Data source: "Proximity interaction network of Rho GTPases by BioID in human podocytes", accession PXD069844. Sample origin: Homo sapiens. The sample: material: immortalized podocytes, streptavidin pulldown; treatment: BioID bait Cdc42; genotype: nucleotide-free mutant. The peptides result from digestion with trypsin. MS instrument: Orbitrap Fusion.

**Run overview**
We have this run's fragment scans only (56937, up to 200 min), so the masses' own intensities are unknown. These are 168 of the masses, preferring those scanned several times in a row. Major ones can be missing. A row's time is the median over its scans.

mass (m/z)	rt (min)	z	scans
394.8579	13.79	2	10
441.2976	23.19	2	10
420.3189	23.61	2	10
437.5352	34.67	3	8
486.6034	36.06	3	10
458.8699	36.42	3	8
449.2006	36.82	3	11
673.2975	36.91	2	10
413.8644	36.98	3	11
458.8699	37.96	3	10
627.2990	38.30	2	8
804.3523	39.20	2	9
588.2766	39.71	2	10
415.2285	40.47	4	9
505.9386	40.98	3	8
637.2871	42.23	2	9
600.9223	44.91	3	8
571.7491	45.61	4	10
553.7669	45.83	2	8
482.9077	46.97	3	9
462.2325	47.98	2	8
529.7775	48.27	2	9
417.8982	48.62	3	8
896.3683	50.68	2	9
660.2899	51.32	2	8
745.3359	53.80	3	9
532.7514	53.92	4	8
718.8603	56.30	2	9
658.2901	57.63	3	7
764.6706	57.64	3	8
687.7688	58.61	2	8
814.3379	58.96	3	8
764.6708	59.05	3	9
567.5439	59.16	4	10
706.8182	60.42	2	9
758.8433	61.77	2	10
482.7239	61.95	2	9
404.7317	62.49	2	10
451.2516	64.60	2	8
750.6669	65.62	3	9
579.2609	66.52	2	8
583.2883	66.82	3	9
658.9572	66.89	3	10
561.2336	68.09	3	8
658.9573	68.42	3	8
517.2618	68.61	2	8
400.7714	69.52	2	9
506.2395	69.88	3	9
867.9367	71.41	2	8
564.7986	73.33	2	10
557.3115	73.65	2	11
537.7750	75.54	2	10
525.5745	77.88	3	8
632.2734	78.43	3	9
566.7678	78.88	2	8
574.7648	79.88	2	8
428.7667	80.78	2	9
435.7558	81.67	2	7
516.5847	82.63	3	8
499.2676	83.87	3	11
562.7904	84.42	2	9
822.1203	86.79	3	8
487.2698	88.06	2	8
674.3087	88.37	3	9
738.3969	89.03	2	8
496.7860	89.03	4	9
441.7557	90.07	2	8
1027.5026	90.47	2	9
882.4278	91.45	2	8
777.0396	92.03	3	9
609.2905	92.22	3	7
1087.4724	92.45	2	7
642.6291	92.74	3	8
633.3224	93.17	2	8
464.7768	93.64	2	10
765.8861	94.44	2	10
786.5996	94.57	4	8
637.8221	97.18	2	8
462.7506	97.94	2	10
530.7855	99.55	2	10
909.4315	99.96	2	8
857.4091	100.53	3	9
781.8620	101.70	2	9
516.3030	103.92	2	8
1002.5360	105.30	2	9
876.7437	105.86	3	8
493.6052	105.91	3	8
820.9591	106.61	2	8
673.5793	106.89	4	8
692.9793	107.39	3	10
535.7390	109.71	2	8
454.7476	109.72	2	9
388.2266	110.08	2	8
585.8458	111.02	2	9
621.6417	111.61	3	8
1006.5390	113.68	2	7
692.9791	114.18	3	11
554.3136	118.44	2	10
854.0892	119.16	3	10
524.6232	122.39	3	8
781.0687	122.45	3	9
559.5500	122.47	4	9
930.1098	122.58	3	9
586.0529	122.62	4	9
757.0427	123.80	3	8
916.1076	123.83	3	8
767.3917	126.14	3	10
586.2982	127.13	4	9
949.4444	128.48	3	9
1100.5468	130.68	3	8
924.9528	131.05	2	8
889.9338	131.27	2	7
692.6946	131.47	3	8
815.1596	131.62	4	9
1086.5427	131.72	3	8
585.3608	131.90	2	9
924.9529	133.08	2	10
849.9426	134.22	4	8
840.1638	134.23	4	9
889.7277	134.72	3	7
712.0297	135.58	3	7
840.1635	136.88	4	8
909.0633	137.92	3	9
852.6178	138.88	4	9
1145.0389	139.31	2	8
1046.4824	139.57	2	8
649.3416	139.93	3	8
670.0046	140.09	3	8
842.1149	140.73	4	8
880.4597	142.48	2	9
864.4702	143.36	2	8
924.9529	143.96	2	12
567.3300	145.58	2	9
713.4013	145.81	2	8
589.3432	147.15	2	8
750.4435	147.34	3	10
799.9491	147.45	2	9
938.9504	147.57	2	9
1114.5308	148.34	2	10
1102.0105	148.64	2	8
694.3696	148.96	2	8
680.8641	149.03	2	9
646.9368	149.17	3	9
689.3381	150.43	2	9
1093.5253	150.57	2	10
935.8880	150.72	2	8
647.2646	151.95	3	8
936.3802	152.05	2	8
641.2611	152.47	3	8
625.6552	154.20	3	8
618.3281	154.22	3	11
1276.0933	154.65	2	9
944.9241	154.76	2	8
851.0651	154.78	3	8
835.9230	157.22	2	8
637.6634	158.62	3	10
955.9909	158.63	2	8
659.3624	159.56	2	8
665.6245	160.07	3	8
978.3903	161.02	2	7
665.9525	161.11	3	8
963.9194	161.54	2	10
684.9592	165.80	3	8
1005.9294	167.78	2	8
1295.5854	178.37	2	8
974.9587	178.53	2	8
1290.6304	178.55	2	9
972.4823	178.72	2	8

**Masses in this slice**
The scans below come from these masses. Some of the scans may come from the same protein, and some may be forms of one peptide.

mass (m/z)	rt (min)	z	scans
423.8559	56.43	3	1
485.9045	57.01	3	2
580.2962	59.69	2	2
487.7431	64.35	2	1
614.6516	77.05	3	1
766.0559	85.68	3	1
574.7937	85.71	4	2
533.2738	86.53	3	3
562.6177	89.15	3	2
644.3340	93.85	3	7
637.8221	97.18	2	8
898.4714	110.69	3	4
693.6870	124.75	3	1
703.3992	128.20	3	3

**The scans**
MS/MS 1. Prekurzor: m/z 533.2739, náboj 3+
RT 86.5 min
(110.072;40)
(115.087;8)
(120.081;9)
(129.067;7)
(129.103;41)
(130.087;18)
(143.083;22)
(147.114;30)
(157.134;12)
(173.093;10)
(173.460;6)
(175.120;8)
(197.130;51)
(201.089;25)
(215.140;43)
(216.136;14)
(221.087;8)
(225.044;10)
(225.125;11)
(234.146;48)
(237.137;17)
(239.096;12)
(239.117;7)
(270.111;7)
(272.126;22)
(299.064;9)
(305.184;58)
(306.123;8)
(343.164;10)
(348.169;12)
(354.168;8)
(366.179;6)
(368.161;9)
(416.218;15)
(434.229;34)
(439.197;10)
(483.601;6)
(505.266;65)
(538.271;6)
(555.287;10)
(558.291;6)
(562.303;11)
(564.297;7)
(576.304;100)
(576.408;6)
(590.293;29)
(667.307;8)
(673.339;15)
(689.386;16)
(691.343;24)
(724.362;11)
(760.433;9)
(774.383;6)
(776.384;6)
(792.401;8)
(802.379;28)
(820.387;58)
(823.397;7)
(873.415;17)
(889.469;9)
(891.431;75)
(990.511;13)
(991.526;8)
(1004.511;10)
Leading candidate: ELEVHTEALAAEASK
Confidence: 0.99
Runners-up: n/a
Protein: Serine/threonine-protein kinase MRCK alpha (CDC42BPA, Q5VT25)
Peak identities: Imm-H = 110.072 | int(AA-CO) = 115.087 | y1-H2O = 129.103 | y1-NH3 = 130.087 | int(AA) = 143.083 | y1 = 147.114 | int(EA-CO) = 173.093 | int(EA) = 201.089 | a2 = 215.140 | y2-H2O = 216.136 | b2-H2O = 225.125 | y2 = 234.146 | int(VH) = 237.137 | int(HT) = 239.117 | int(AAE) = 272.126 | y3 = 305.184 | int(AAEA) = 343.164 | int(EVH-H2O) = 348.169 | b3-H2O = 354.168 | int(EVH) = 366.179 | int(HTE) = 368.161 | y4-H2O = 416.218 | y4 = 434.229 | int(HTEA) = 439.197 | y5 = 505.266 | y11-H2O++ = 555.287 | y6-H2O = 558.291 | y11++ = 564.297 | y6 = 576.304 | b5-H2O = 590.293 | y7 = 689.386 | b6-H2O = 691.343 | y8 = 760.433 | b7-H2O = 820.387 | y9 = 889.469 | b8-H2O = 891.431 | y10 = 990.511 | b9-H2O = 1004.511

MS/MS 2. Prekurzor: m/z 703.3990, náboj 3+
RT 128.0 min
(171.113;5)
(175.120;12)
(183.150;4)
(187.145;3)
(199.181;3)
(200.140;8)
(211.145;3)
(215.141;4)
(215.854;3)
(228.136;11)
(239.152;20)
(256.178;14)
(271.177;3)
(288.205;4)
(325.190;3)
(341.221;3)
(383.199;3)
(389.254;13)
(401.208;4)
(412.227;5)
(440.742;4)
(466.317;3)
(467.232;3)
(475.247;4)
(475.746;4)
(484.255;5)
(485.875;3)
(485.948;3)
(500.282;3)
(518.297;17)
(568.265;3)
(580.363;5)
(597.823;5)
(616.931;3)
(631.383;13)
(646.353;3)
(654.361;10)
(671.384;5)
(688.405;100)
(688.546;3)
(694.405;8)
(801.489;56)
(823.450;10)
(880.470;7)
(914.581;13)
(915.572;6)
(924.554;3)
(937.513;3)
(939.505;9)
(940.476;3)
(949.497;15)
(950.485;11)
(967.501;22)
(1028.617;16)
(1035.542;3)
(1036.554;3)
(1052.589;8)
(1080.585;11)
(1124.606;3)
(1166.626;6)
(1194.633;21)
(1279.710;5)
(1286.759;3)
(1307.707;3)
Leading candidate: VRPLNNEGSLNLLGLETIR
Confidence: 0.99
Runners-up: n/a
Protein: Serine/threonine-protein kinase MRCK alpha (CDC42BPA, Q5VT25)
Peak identities: int(LG) = 171.113 | y1 = 175.120 | int(PL-CO) = 183.150 | int(TI-CO) = 187.145 | int(LN-CO) = 200.140 | int(PL) = 211.145 | int(TI) = 215.141 | int(LN) = 228.136 | b2-NH3 = 239.152 | b2 = 256.178 | y2-NH3 = 271.177 | y2 = 288.205 | int(PLN) = 325.190 | int(LNL) = 341.221 | y3 = 389.254 | int(GLET) = 401.208 | b7++ = 412.227 | b8++ = 440.742 | b4 = 466.317 | b9-H2O++ = 475.247 | b9-NH3++ = 475.746 | b9++ = 484.255 | y4-H2O = 500.282 | y4 = 518.297 | b5 = 580.363 | b11++ = 597.823 | y5 = 631.383 | b12++ = 654.361 | y6-NH3 = 671.384 | y6 = 688.405 | b6 = 694.405 | y7 = 801.489 | b7 = 823.450 | b8 = 880.470 | y8 = 914.581 | a9 = 939.505 | b9-H2O = 949.497 | b9-NH3 = 950.485 | b9 = 967.501 | y9 = 1028.617 | a10 = 1052.589 | b10 = 1080.585 | b11 = 1194.633 | b12 = 1307.707

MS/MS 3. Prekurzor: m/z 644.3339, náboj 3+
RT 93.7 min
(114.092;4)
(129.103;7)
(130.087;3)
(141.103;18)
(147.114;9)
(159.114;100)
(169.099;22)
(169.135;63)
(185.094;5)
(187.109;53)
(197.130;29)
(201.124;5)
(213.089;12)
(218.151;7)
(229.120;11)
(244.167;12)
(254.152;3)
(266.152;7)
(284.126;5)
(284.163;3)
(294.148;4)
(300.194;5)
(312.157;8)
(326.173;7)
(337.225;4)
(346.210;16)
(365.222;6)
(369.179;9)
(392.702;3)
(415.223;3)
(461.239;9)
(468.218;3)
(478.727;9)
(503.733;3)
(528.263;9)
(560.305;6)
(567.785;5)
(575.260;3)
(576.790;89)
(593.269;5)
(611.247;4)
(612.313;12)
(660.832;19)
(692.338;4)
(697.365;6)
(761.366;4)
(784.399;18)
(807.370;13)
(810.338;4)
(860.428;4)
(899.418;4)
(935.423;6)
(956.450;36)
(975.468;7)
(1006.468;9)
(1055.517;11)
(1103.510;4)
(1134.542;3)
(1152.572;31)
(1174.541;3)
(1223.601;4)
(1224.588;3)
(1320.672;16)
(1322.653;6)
Leading candidate: SVIDPVPAPVGDSHVDGAAK
Confidence: 0.99
Runners-up: n/a
Protein: Serine/threonine-protein kinase PAK 2 (PAK2, Q13177)
Peak identities: y1-H2O = 129.103 | y1-NH3 = 130.087 | y1 = 147.114 | a2 = 159.114 | b2-H2O = 169.099 | int(PV-CO) = 169.135 | int(DP-CO) = 185.094 | b2 = 187.109 | int(PV) = 197.130 | y2-NH3 = 201.124 | int(DP) = 213.089 | y2 = 218.151 | int(ID) = 229.120 | int(PVG) = 254.152 | int(PAP) = 266.152 | b3 = 300.194 | int(DPV) = 312.157 | int(IDP) = 326.173 | y4 = 346.210 | int(PVPA) = 365.222 | int(PVGD) = 369.179 | y8++ = 392.702 | b4 = 415.223 | y5 = 461.239 | y10++ = 478.727 | y11++ = 528.263 | y6 = 560.305 | y12-H2O++ = 567.785 | y12++ = 576.790 | int(PVGDSH) = 593.269 | y13++ = 612.313 | y14++ = 660.832 | y7 = 697.365 | y8 = 784.399 | y9 = 899.418 | y10 = 956.450 | y11 = 1055.517 | y12 = 1152.572 | y13 = 1223.601 | y14 = 1320.672

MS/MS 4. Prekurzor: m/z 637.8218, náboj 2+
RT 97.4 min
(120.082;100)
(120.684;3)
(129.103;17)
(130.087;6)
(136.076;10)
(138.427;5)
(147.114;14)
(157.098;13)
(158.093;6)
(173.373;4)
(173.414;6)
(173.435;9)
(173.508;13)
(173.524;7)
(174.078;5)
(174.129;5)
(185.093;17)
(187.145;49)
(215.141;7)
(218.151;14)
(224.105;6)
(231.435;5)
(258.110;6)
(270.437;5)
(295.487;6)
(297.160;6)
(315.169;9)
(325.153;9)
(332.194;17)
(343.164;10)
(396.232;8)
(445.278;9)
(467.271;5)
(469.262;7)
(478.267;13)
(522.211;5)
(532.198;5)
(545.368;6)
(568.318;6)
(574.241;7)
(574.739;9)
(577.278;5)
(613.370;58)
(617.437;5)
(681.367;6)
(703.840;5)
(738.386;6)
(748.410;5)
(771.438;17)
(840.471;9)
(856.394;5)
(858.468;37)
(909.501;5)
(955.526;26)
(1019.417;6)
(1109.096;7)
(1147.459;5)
Leading candidate: DGFPSGTPALNAK
Confidence: 0.99
Runners-up: n/a
Protein: Serine/threonine-protein kinase PAK 2 (PAK2, Q13177)
Peak identities: Imm-F = 120.082 | y1-H2O = 129.103 | y1-NH3 = 130.087 | y1 = 147.114 | int(PS-CO) = 157.098 | int(PS) = 185.093 | y2 = 218.151 | y3-NH3 = 315.169 | y3 = 332.194 | int(PSGT) = 343.164 | y4 = 445.278 | y10-H2O++ = 469.262 | y10++ = 478.267 | y6 = 613.370 | y8 = 771.438 | y9 = 858.468 | y10 = 955.526

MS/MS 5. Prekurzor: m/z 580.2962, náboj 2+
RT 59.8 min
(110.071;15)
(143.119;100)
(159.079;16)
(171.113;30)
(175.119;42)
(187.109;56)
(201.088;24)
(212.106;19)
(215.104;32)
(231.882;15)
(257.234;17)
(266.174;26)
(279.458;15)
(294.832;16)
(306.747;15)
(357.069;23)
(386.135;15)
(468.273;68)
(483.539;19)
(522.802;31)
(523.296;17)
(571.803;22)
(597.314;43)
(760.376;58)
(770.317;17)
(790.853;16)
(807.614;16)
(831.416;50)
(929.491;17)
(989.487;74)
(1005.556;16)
Leading candidate: GIGTAYEGHVR
Confidence: 0.99
Runners-up: n/a
Protein: Serine/threonine-protein kinase MRCK alpha (CDC42BPA, Q5VT25)
Peak identities: Imm-H = 110.071 | a2 = 143.119 | int(GT) = 159.079 | b2 = 171.113 | y1 = 175.119 | y4 = 468.273 | y5 = 597.314 | y6 = 760.376 | y7 = 831.416 | y9 = 989.487

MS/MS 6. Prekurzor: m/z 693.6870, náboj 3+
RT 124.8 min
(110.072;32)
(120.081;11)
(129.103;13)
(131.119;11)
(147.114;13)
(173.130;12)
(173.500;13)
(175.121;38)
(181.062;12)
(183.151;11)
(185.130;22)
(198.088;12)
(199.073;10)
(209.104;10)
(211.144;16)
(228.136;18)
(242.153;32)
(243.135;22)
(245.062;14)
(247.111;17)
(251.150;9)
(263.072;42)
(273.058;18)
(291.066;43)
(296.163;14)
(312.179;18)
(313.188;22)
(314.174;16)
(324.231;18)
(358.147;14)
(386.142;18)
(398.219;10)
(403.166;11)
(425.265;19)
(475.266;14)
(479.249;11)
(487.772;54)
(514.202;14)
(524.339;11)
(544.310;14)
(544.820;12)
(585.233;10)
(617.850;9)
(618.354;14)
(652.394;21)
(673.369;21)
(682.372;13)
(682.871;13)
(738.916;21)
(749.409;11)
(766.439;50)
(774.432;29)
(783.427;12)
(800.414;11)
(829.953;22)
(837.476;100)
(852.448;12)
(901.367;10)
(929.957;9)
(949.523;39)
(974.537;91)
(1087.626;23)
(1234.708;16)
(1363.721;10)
Leading candidate: EC[Carboxymethyl]LQALEFLHANQVIHR
Confidence: 0.99
Runners-up: n/a
Protein: Serine/threonine-protein kinase PAK 2 (PAK2, Q13177)
Peak identities: Imm-H = 110.072 | Imm-F = 120.081 | y1 = 175.121 | int(AL) = 185.130 | int(HA) = 209.104 | int(QV) = 228.136 | int(LQ) = 242.153 | int(LE) = 243.135 | int(LH) = 251.150 | a2 = 263.072 | b2-H2O = 273.058 | b2 = 291.066 | int(ALE-H2O) = 296.163 | y2 = 312.179 | int(LQA) = 313.188 | int(ALE) = 314.174 | b3-H2O = 386.142 | int(FLH) = 398.219 | int(C[Carboxymethyl]LQ) = 403.166 | y3 = 425.265 | y8++ = 487.772 | b4-H2O = 514.202 | y4 = 524.339 | y9++ = 544.310 | b5-H2O = 585.233 | y10++ = 617.850 | y5 = 652.394 | y11-H2O++ = 673.369 | y11++ = 682.372 | y11++ M+1 = 682.871 | y12++ = 738.916 | y6-NH3 = 749.409 | y6 = 766.439 | y13++ = 774.432 | y14-NH3++ = 829.953 | y7 = 837.476 | y8 = 974.537 | y9 = 1087.626 | y11 = 1363.721

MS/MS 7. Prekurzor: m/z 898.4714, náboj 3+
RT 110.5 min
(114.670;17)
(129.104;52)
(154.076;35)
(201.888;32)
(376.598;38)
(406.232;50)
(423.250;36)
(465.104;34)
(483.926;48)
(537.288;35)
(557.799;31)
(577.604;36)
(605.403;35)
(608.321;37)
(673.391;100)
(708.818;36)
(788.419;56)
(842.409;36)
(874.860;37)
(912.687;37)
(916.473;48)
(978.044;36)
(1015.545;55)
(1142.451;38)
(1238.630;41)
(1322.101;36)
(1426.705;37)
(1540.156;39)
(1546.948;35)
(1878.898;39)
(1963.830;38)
Leading candidate: KLQESTQTVQALQYSTVDGPLTASK
Confidence: 0.90
Runners-up: n/a
Protein: Serine/threonine-protein kinase MRCK alpha (CDC42BPA, Q5VT25)
Peak identities: y1-H2O = 129.104 | y4 = 406.232 | y7 = 673.391 | y8 = 788.419 | b8 = 916.473 | b9 = 1015.545 | y12 = 1238.630

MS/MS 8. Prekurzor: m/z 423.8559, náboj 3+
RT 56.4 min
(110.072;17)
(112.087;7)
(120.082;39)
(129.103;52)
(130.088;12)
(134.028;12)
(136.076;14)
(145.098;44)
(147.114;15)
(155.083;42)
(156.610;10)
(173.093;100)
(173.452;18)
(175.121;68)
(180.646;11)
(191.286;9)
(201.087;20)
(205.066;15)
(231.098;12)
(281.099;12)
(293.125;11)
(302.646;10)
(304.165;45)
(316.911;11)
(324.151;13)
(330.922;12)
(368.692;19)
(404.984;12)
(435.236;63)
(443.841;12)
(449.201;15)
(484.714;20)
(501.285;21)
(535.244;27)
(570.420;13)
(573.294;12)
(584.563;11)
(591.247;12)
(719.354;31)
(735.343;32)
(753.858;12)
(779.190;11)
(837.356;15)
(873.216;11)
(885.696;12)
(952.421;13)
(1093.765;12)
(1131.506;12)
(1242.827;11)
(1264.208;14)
Leading candidate: AETAC[Carboxymethyl]FREER
Confidence: 0.99
Runners-up: n/a
Protein: Serine/threonine-protein kinase MRCK alpha (CDC42BPA, Q5VT25) (or a close relative)
Peak identities: Imm-R-NH3 = 112.087 | Imm-F = 120.082 | a2 = 173.093 | y1 = 175.121 | b2 = 201.087 | y2 = 304.165 | y5++ = 368.692 | y6++ = 449.201 | y7++ = 484.714 | y8++ = 535.244 | y9-NH3++ = 591.247 | y5-NH3 = 719.354 | b7 = 837.356

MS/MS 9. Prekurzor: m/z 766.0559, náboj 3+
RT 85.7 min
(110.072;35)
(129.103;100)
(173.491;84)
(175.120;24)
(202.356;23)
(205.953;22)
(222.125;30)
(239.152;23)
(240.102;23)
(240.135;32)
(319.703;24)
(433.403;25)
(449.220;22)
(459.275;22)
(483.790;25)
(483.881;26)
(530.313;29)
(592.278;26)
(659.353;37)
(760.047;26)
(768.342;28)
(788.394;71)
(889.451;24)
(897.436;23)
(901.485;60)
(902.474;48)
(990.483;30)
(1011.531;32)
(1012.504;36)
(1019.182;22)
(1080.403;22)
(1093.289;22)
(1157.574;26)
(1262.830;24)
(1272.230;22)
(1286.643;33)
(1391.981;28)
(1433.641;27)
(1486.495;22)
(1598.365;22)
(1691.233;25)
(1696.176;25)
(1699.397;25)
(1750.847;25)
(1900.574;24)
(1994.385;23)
Leading candidate: KQVTESSHLEQQLEEANAVR
Confidence: 0.90
Runners-up: n/a
Protein: Serine/threonine-protein kinase MRCK alpha (CDC42BPA, Q5VT25)
Peak identities: Imm-H = 110.072 | y1 = 175.120 | b2-H2O = 239.152 | b2-NH3 = 240.135 | b8++ = 449.220 | y4 = 459.275 | y5 = 530.313 | y6 = 659.353 | precursor-H2O+++ = 760.047 | y7 = 788.394 | b8 = 897.436 | y8 = 901.485 | y9-H2O = 1011.531 | y9-NH3 = 1012.504 | y10 = 1157.574 | y11 = 1286.643

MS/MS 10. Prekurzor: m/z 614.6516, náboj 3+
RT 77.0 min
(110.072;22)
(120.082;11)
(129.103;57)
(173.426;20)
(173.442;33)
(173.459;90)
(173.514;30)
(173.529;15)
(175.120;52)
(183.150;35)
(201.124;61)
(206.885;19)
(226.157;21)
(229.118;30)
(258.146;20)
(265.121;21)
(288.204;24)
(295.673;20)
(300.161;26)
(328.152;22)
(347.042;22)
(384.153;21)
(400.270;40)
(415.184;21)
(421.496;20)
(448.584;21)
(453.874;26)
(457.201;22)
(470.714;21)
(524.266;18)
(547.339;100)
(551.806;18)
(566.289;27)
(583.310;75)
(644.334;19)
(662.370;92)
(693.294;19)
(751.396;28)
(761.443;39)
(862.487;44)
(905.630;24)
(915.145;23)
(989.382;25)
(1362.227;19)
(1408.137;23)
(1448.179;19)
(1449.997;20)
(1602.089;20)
Leading candidate: KPIEDPANDTVDFPKR
Confidence: 0.99
Runners-up: n/a
Protein: Catenin delta-1 (CTNND1, O60716)
Peak identities: Imm-F = 120.082 | y1 = 175.120 | b2 = 226.157 | y3 = 400.270 | y4 = 547.339 | b5-NH3 = 566.289 | b5 = 583.310 | y5 = 662.370 | b7 = 751.396 | y6 = 761.443 | y7 = 862.487

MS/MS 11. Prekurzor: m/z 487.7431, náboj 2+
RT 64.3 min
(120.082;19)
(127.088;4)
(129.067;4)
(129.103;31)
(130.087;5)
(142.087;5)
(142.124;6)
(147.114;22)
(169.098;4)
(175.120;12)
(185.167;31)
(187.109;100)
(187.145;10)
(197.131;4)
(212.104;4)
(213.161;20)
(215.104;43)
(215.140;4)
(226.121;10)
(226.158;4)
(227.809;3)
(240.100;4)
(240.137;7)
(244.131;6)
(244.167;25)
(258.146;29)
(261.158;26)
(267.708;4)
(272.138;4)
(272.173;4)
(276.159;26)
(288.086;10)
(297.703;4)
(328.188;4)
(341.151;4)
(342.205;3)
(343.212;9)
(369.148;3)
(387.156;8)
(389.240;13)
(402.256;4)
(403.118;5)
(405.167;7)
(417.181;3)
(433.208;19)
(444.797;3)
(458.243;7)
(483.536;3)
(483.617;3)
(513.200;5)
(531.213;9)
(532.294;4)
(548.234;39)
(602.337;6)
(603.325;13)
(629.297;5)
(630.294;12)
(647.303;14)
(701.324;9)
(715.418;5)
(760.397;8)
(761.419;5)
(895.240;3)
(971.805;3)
Leading candidate: DVLVN[Deamidated]GDNK
Confidence: 0.99
Runners-up: n/a
Protein: Serine/threonine-protein kinase MRCK alpha (CDC42BPA, Q5VT25)
Peak identities: y1-H2O = 129.103 | y1-NH3 = 130.087 | y1 = 147.114 | int(VL-CO) = 185.167 | a2 = 187.109 | int(VL) = 213.161 | b2 = 215.104 | y2-NH3 = 244.131 | y2 = 261.158 | int(N[Deamidated]GD) = 288.086 | b3 = 328.188 | int(VN[Deamidated]GD) = 387.156 | y4 = 433.208 | y5-NH3 = 531.213 | y5 = 548.234 | y6-H2O = 629.297 | y6 = 647.303 | y7 = 760.397

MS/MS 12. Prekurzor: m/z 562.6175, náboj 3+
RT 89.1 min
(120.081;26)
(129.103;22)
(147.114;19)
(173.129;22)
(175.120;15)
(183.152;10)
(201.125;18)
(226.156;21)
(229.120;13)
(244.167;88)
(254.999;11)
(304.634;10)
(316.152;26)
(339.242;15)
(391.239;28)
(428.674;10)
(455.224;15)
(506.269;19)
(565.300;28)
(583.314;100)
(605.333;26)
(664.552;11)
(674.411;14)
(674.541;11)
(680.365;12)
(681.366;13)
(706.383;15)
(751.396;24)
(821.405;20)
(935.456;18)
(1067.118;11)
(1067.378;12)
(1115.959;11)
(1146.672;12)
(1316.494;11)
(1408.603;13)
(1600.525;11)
Compared with scan 10, the neutral mass is about 156.10 Da lighter. The peaks in common include that scan's b2, b5 and b7. Moved by the same mass: scan 10's y3 to 244.167 (y2 here), y4 to 391.239 (y3 here), y5 to 506.269 (y4 here), y6 to 605.333 (y5 here), y7 to 706.383 (y6 here).
Leading candidate: KPIEDPANDTVDFPK
Confidence: 0.99
Runners-up: n/a
Protein: Catenin delta-1 (CTNND1, O60716)
Peak identities: Imm-F = 120.081 | y1-H2O = 129.103 | y1 = 147.114 | int(TV-CO) = 173.129 | int(TV) = 201.125 | b2 = 226.156 | y2 = 244.167 | int(DTV) = 316.152 | b3 = 339.242 | y3 = 391.239 | y4 = 506.269 | b5-H2O = 565.300 | b5 = 583.314 | y5 = 605.333 | b6 = 680.365 | y6 = 706.383 | b7 = 751.396 | y7 = 821.405 | y8 = 935.456

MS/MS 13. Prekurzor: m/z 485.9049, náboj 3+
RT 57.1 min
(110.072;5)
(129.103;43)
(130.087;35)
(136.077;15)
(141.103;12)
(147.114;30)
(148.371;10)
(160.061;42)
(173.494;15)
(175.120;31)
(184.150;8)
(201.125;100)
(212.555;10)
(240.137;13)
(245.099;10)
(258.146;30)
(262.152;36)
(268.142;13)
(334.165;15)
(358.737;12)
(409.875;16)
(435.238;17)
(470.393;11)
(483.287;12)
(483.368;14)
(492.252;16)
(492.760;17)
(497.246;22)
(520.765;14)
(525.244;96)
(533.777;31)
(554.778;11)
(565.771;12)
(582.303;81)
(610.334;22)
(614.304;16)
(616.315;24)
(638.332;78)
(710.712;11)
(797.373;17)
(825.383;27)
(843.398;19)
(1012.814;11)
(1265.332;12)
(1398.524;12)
Leading candidate: DLPM[Oxidation]NPRPQESR
Confidence: 0.99
Runners-up: n/a
Protein: Serine/threonine-protein kinase MRCK alpha (CDC42BPA, Q5VT25)
Peak identities: y1 = 175.120 | a2 = 201.125 | y2 = 262.152 | y7++ = 435.238 | y8++ = 492.252 | y9-CH4SO++ = 533.777 | y9++ = 565.771 | y10-CH4SO++ = 582.303 | y10++ = 614.304 | y5 = 616.315

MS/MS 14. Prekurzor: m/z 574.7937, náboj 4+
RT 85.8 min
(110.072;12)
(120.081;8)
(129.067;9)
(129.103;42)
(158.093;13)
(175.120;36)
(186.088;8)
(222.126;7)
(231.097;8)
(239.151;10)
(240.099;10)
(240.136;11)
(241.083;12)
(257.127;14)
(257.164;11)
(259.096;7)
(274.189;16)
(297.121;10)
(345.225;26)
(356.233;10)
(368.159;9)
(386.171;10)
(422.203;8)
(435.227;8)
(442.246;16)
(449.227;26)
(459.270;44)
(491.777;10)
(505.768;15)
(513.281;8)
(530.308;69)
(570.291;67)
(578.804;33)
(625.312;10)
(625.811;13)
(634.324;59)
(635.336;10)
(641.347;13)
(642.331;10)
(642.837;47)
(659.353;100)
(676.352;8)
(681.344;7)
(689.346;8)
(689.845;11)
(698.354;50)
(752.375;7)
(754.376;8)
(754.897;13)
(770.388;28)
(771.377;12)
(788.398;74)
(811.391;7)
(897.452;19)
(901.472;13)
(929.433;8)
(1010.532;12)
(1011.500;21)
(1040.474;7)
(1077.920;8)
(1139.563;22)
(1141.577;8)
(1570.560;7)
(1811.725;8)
Same neutral mass as scan 9, at another charge and at about the same time. Recurring here: that scan's b8, b8++, y1, y4, y5, y6, y7 and y8.
Leading candidate: KQVTESSHLEQQLEEANAVR
Confidence: 0.99
Runners-up: n/a
Protein: Serine/threonine-protein kinase MRCK alpha (CDC42BPA, Q5VT25)
Peak identities: Imm-H = 110.072 | b2-H2O++ = 120.081 | y1-NH3 = 158.093 | y1 = 175.120 | int(AN) = 186.088 | int(TE) = 231.097 | b2-H2O = 239.151 | b2-NH3 = 240.136 | int(EE-H2O) = 241.083 | int(QQ) = 257.127 | b2 = 257.164 | int(EE) = 259.096 | y2 = 274.189 | y3 = 345.225 | b3 = 356.233 | int(EQQ-H2O) = 368.159 | int(EQQ) = 386.171 | y4-NH3 = 442.246 | b8++ = 449.227 | y4 = 459.270 | b9++ = 505.768 | y5-NH3 = 513.281 | y5 = 530.308 | b10++ = 570.291 | b11-H2O++ = 625.312 | b11-NH3++ = 625.811 | b11++ = 634.324 | y6-H2O = 641.347 | y6-NH3 = 642.331 | y6 = 659.353 | b12-H2O++ = 689.346 | b12-NH3++ = 689.845 | b12++ = 698.354 | b13++ = 754.897 | y7-H2O = 770.388 | y7-NH3 = 771.377 | y7 = 788.398 | b8 = 897.452 | y8 = 901.472 | b9 = 1010.532 | y18-H2O++ = 1011.500 | b10 = 1139.563

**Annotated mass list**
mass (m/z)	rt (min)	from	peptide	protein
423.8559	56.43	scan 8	AETAC[Carboxymethyl]FREER	CDC42BPA (or a close relative)
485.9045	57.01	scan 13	DLPM[Oxidation]NPRPQESR	CDC42BPA
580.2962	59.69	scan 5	GIGTAYEGHVR	CDC42BPA
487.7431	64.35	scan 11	DVLVN[Deamidated]GDNK	CDC42BPA
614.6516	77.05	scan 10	KPIEDPANDTVDFPKR	CTNND1
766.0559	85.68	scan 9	KQVTESSHLEQQLEEANAVR	CDC42BPA
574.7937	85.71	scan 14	KQVTESSHLEQQLEEANAVR	CDC42BPA
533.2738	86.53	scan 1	ELEVHTEALAAEASK	CDC42BPA
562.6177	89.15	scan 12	KPIEDPANDTVDFPK	CTNND1
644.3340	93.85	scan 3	SVIDPVPAPVGDSHVDGAAK	PAK2
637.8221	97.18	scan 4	DGFPSGTPALNAK	PAK2
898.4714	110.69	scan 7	KLQESTQTVQALQYSTVDGPLTASK	CDC42BPA
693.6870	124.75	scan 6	EC[Carboxymethyl]LQALEFLHANQVIHR	PAK2
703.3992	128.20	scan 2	VRPLNNEGSLNLLGLETIR	CDC42BPA

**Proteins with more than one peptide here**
- Scans 1, 2, 5, 7, 8, 9, 11, 13 and 14: 8 peptides of Serine/threonine-protein kinase MRCK alpha (CDC42BPA, Q5VT25). These scans cover residues 117-135, 461-485, 501-520, 630-644, 1080-1090, 1489-1507 and 1594-1605 of its 1732 residues. 1 of the peptides could also come from a close relative.
- Scans 3, 4 and 6: 3 peptides of Serine/threonine-protein kinase PAK 2 (PAK2, Q13177). These scans cover residues 148-160, 197-216 and 351-367 of its 524 residues.
- Scans 10 and 12: 2 peptides of Catenin delta-1 (CTNND1, O60716). These scans cover residues 634-649 of its 968 residues.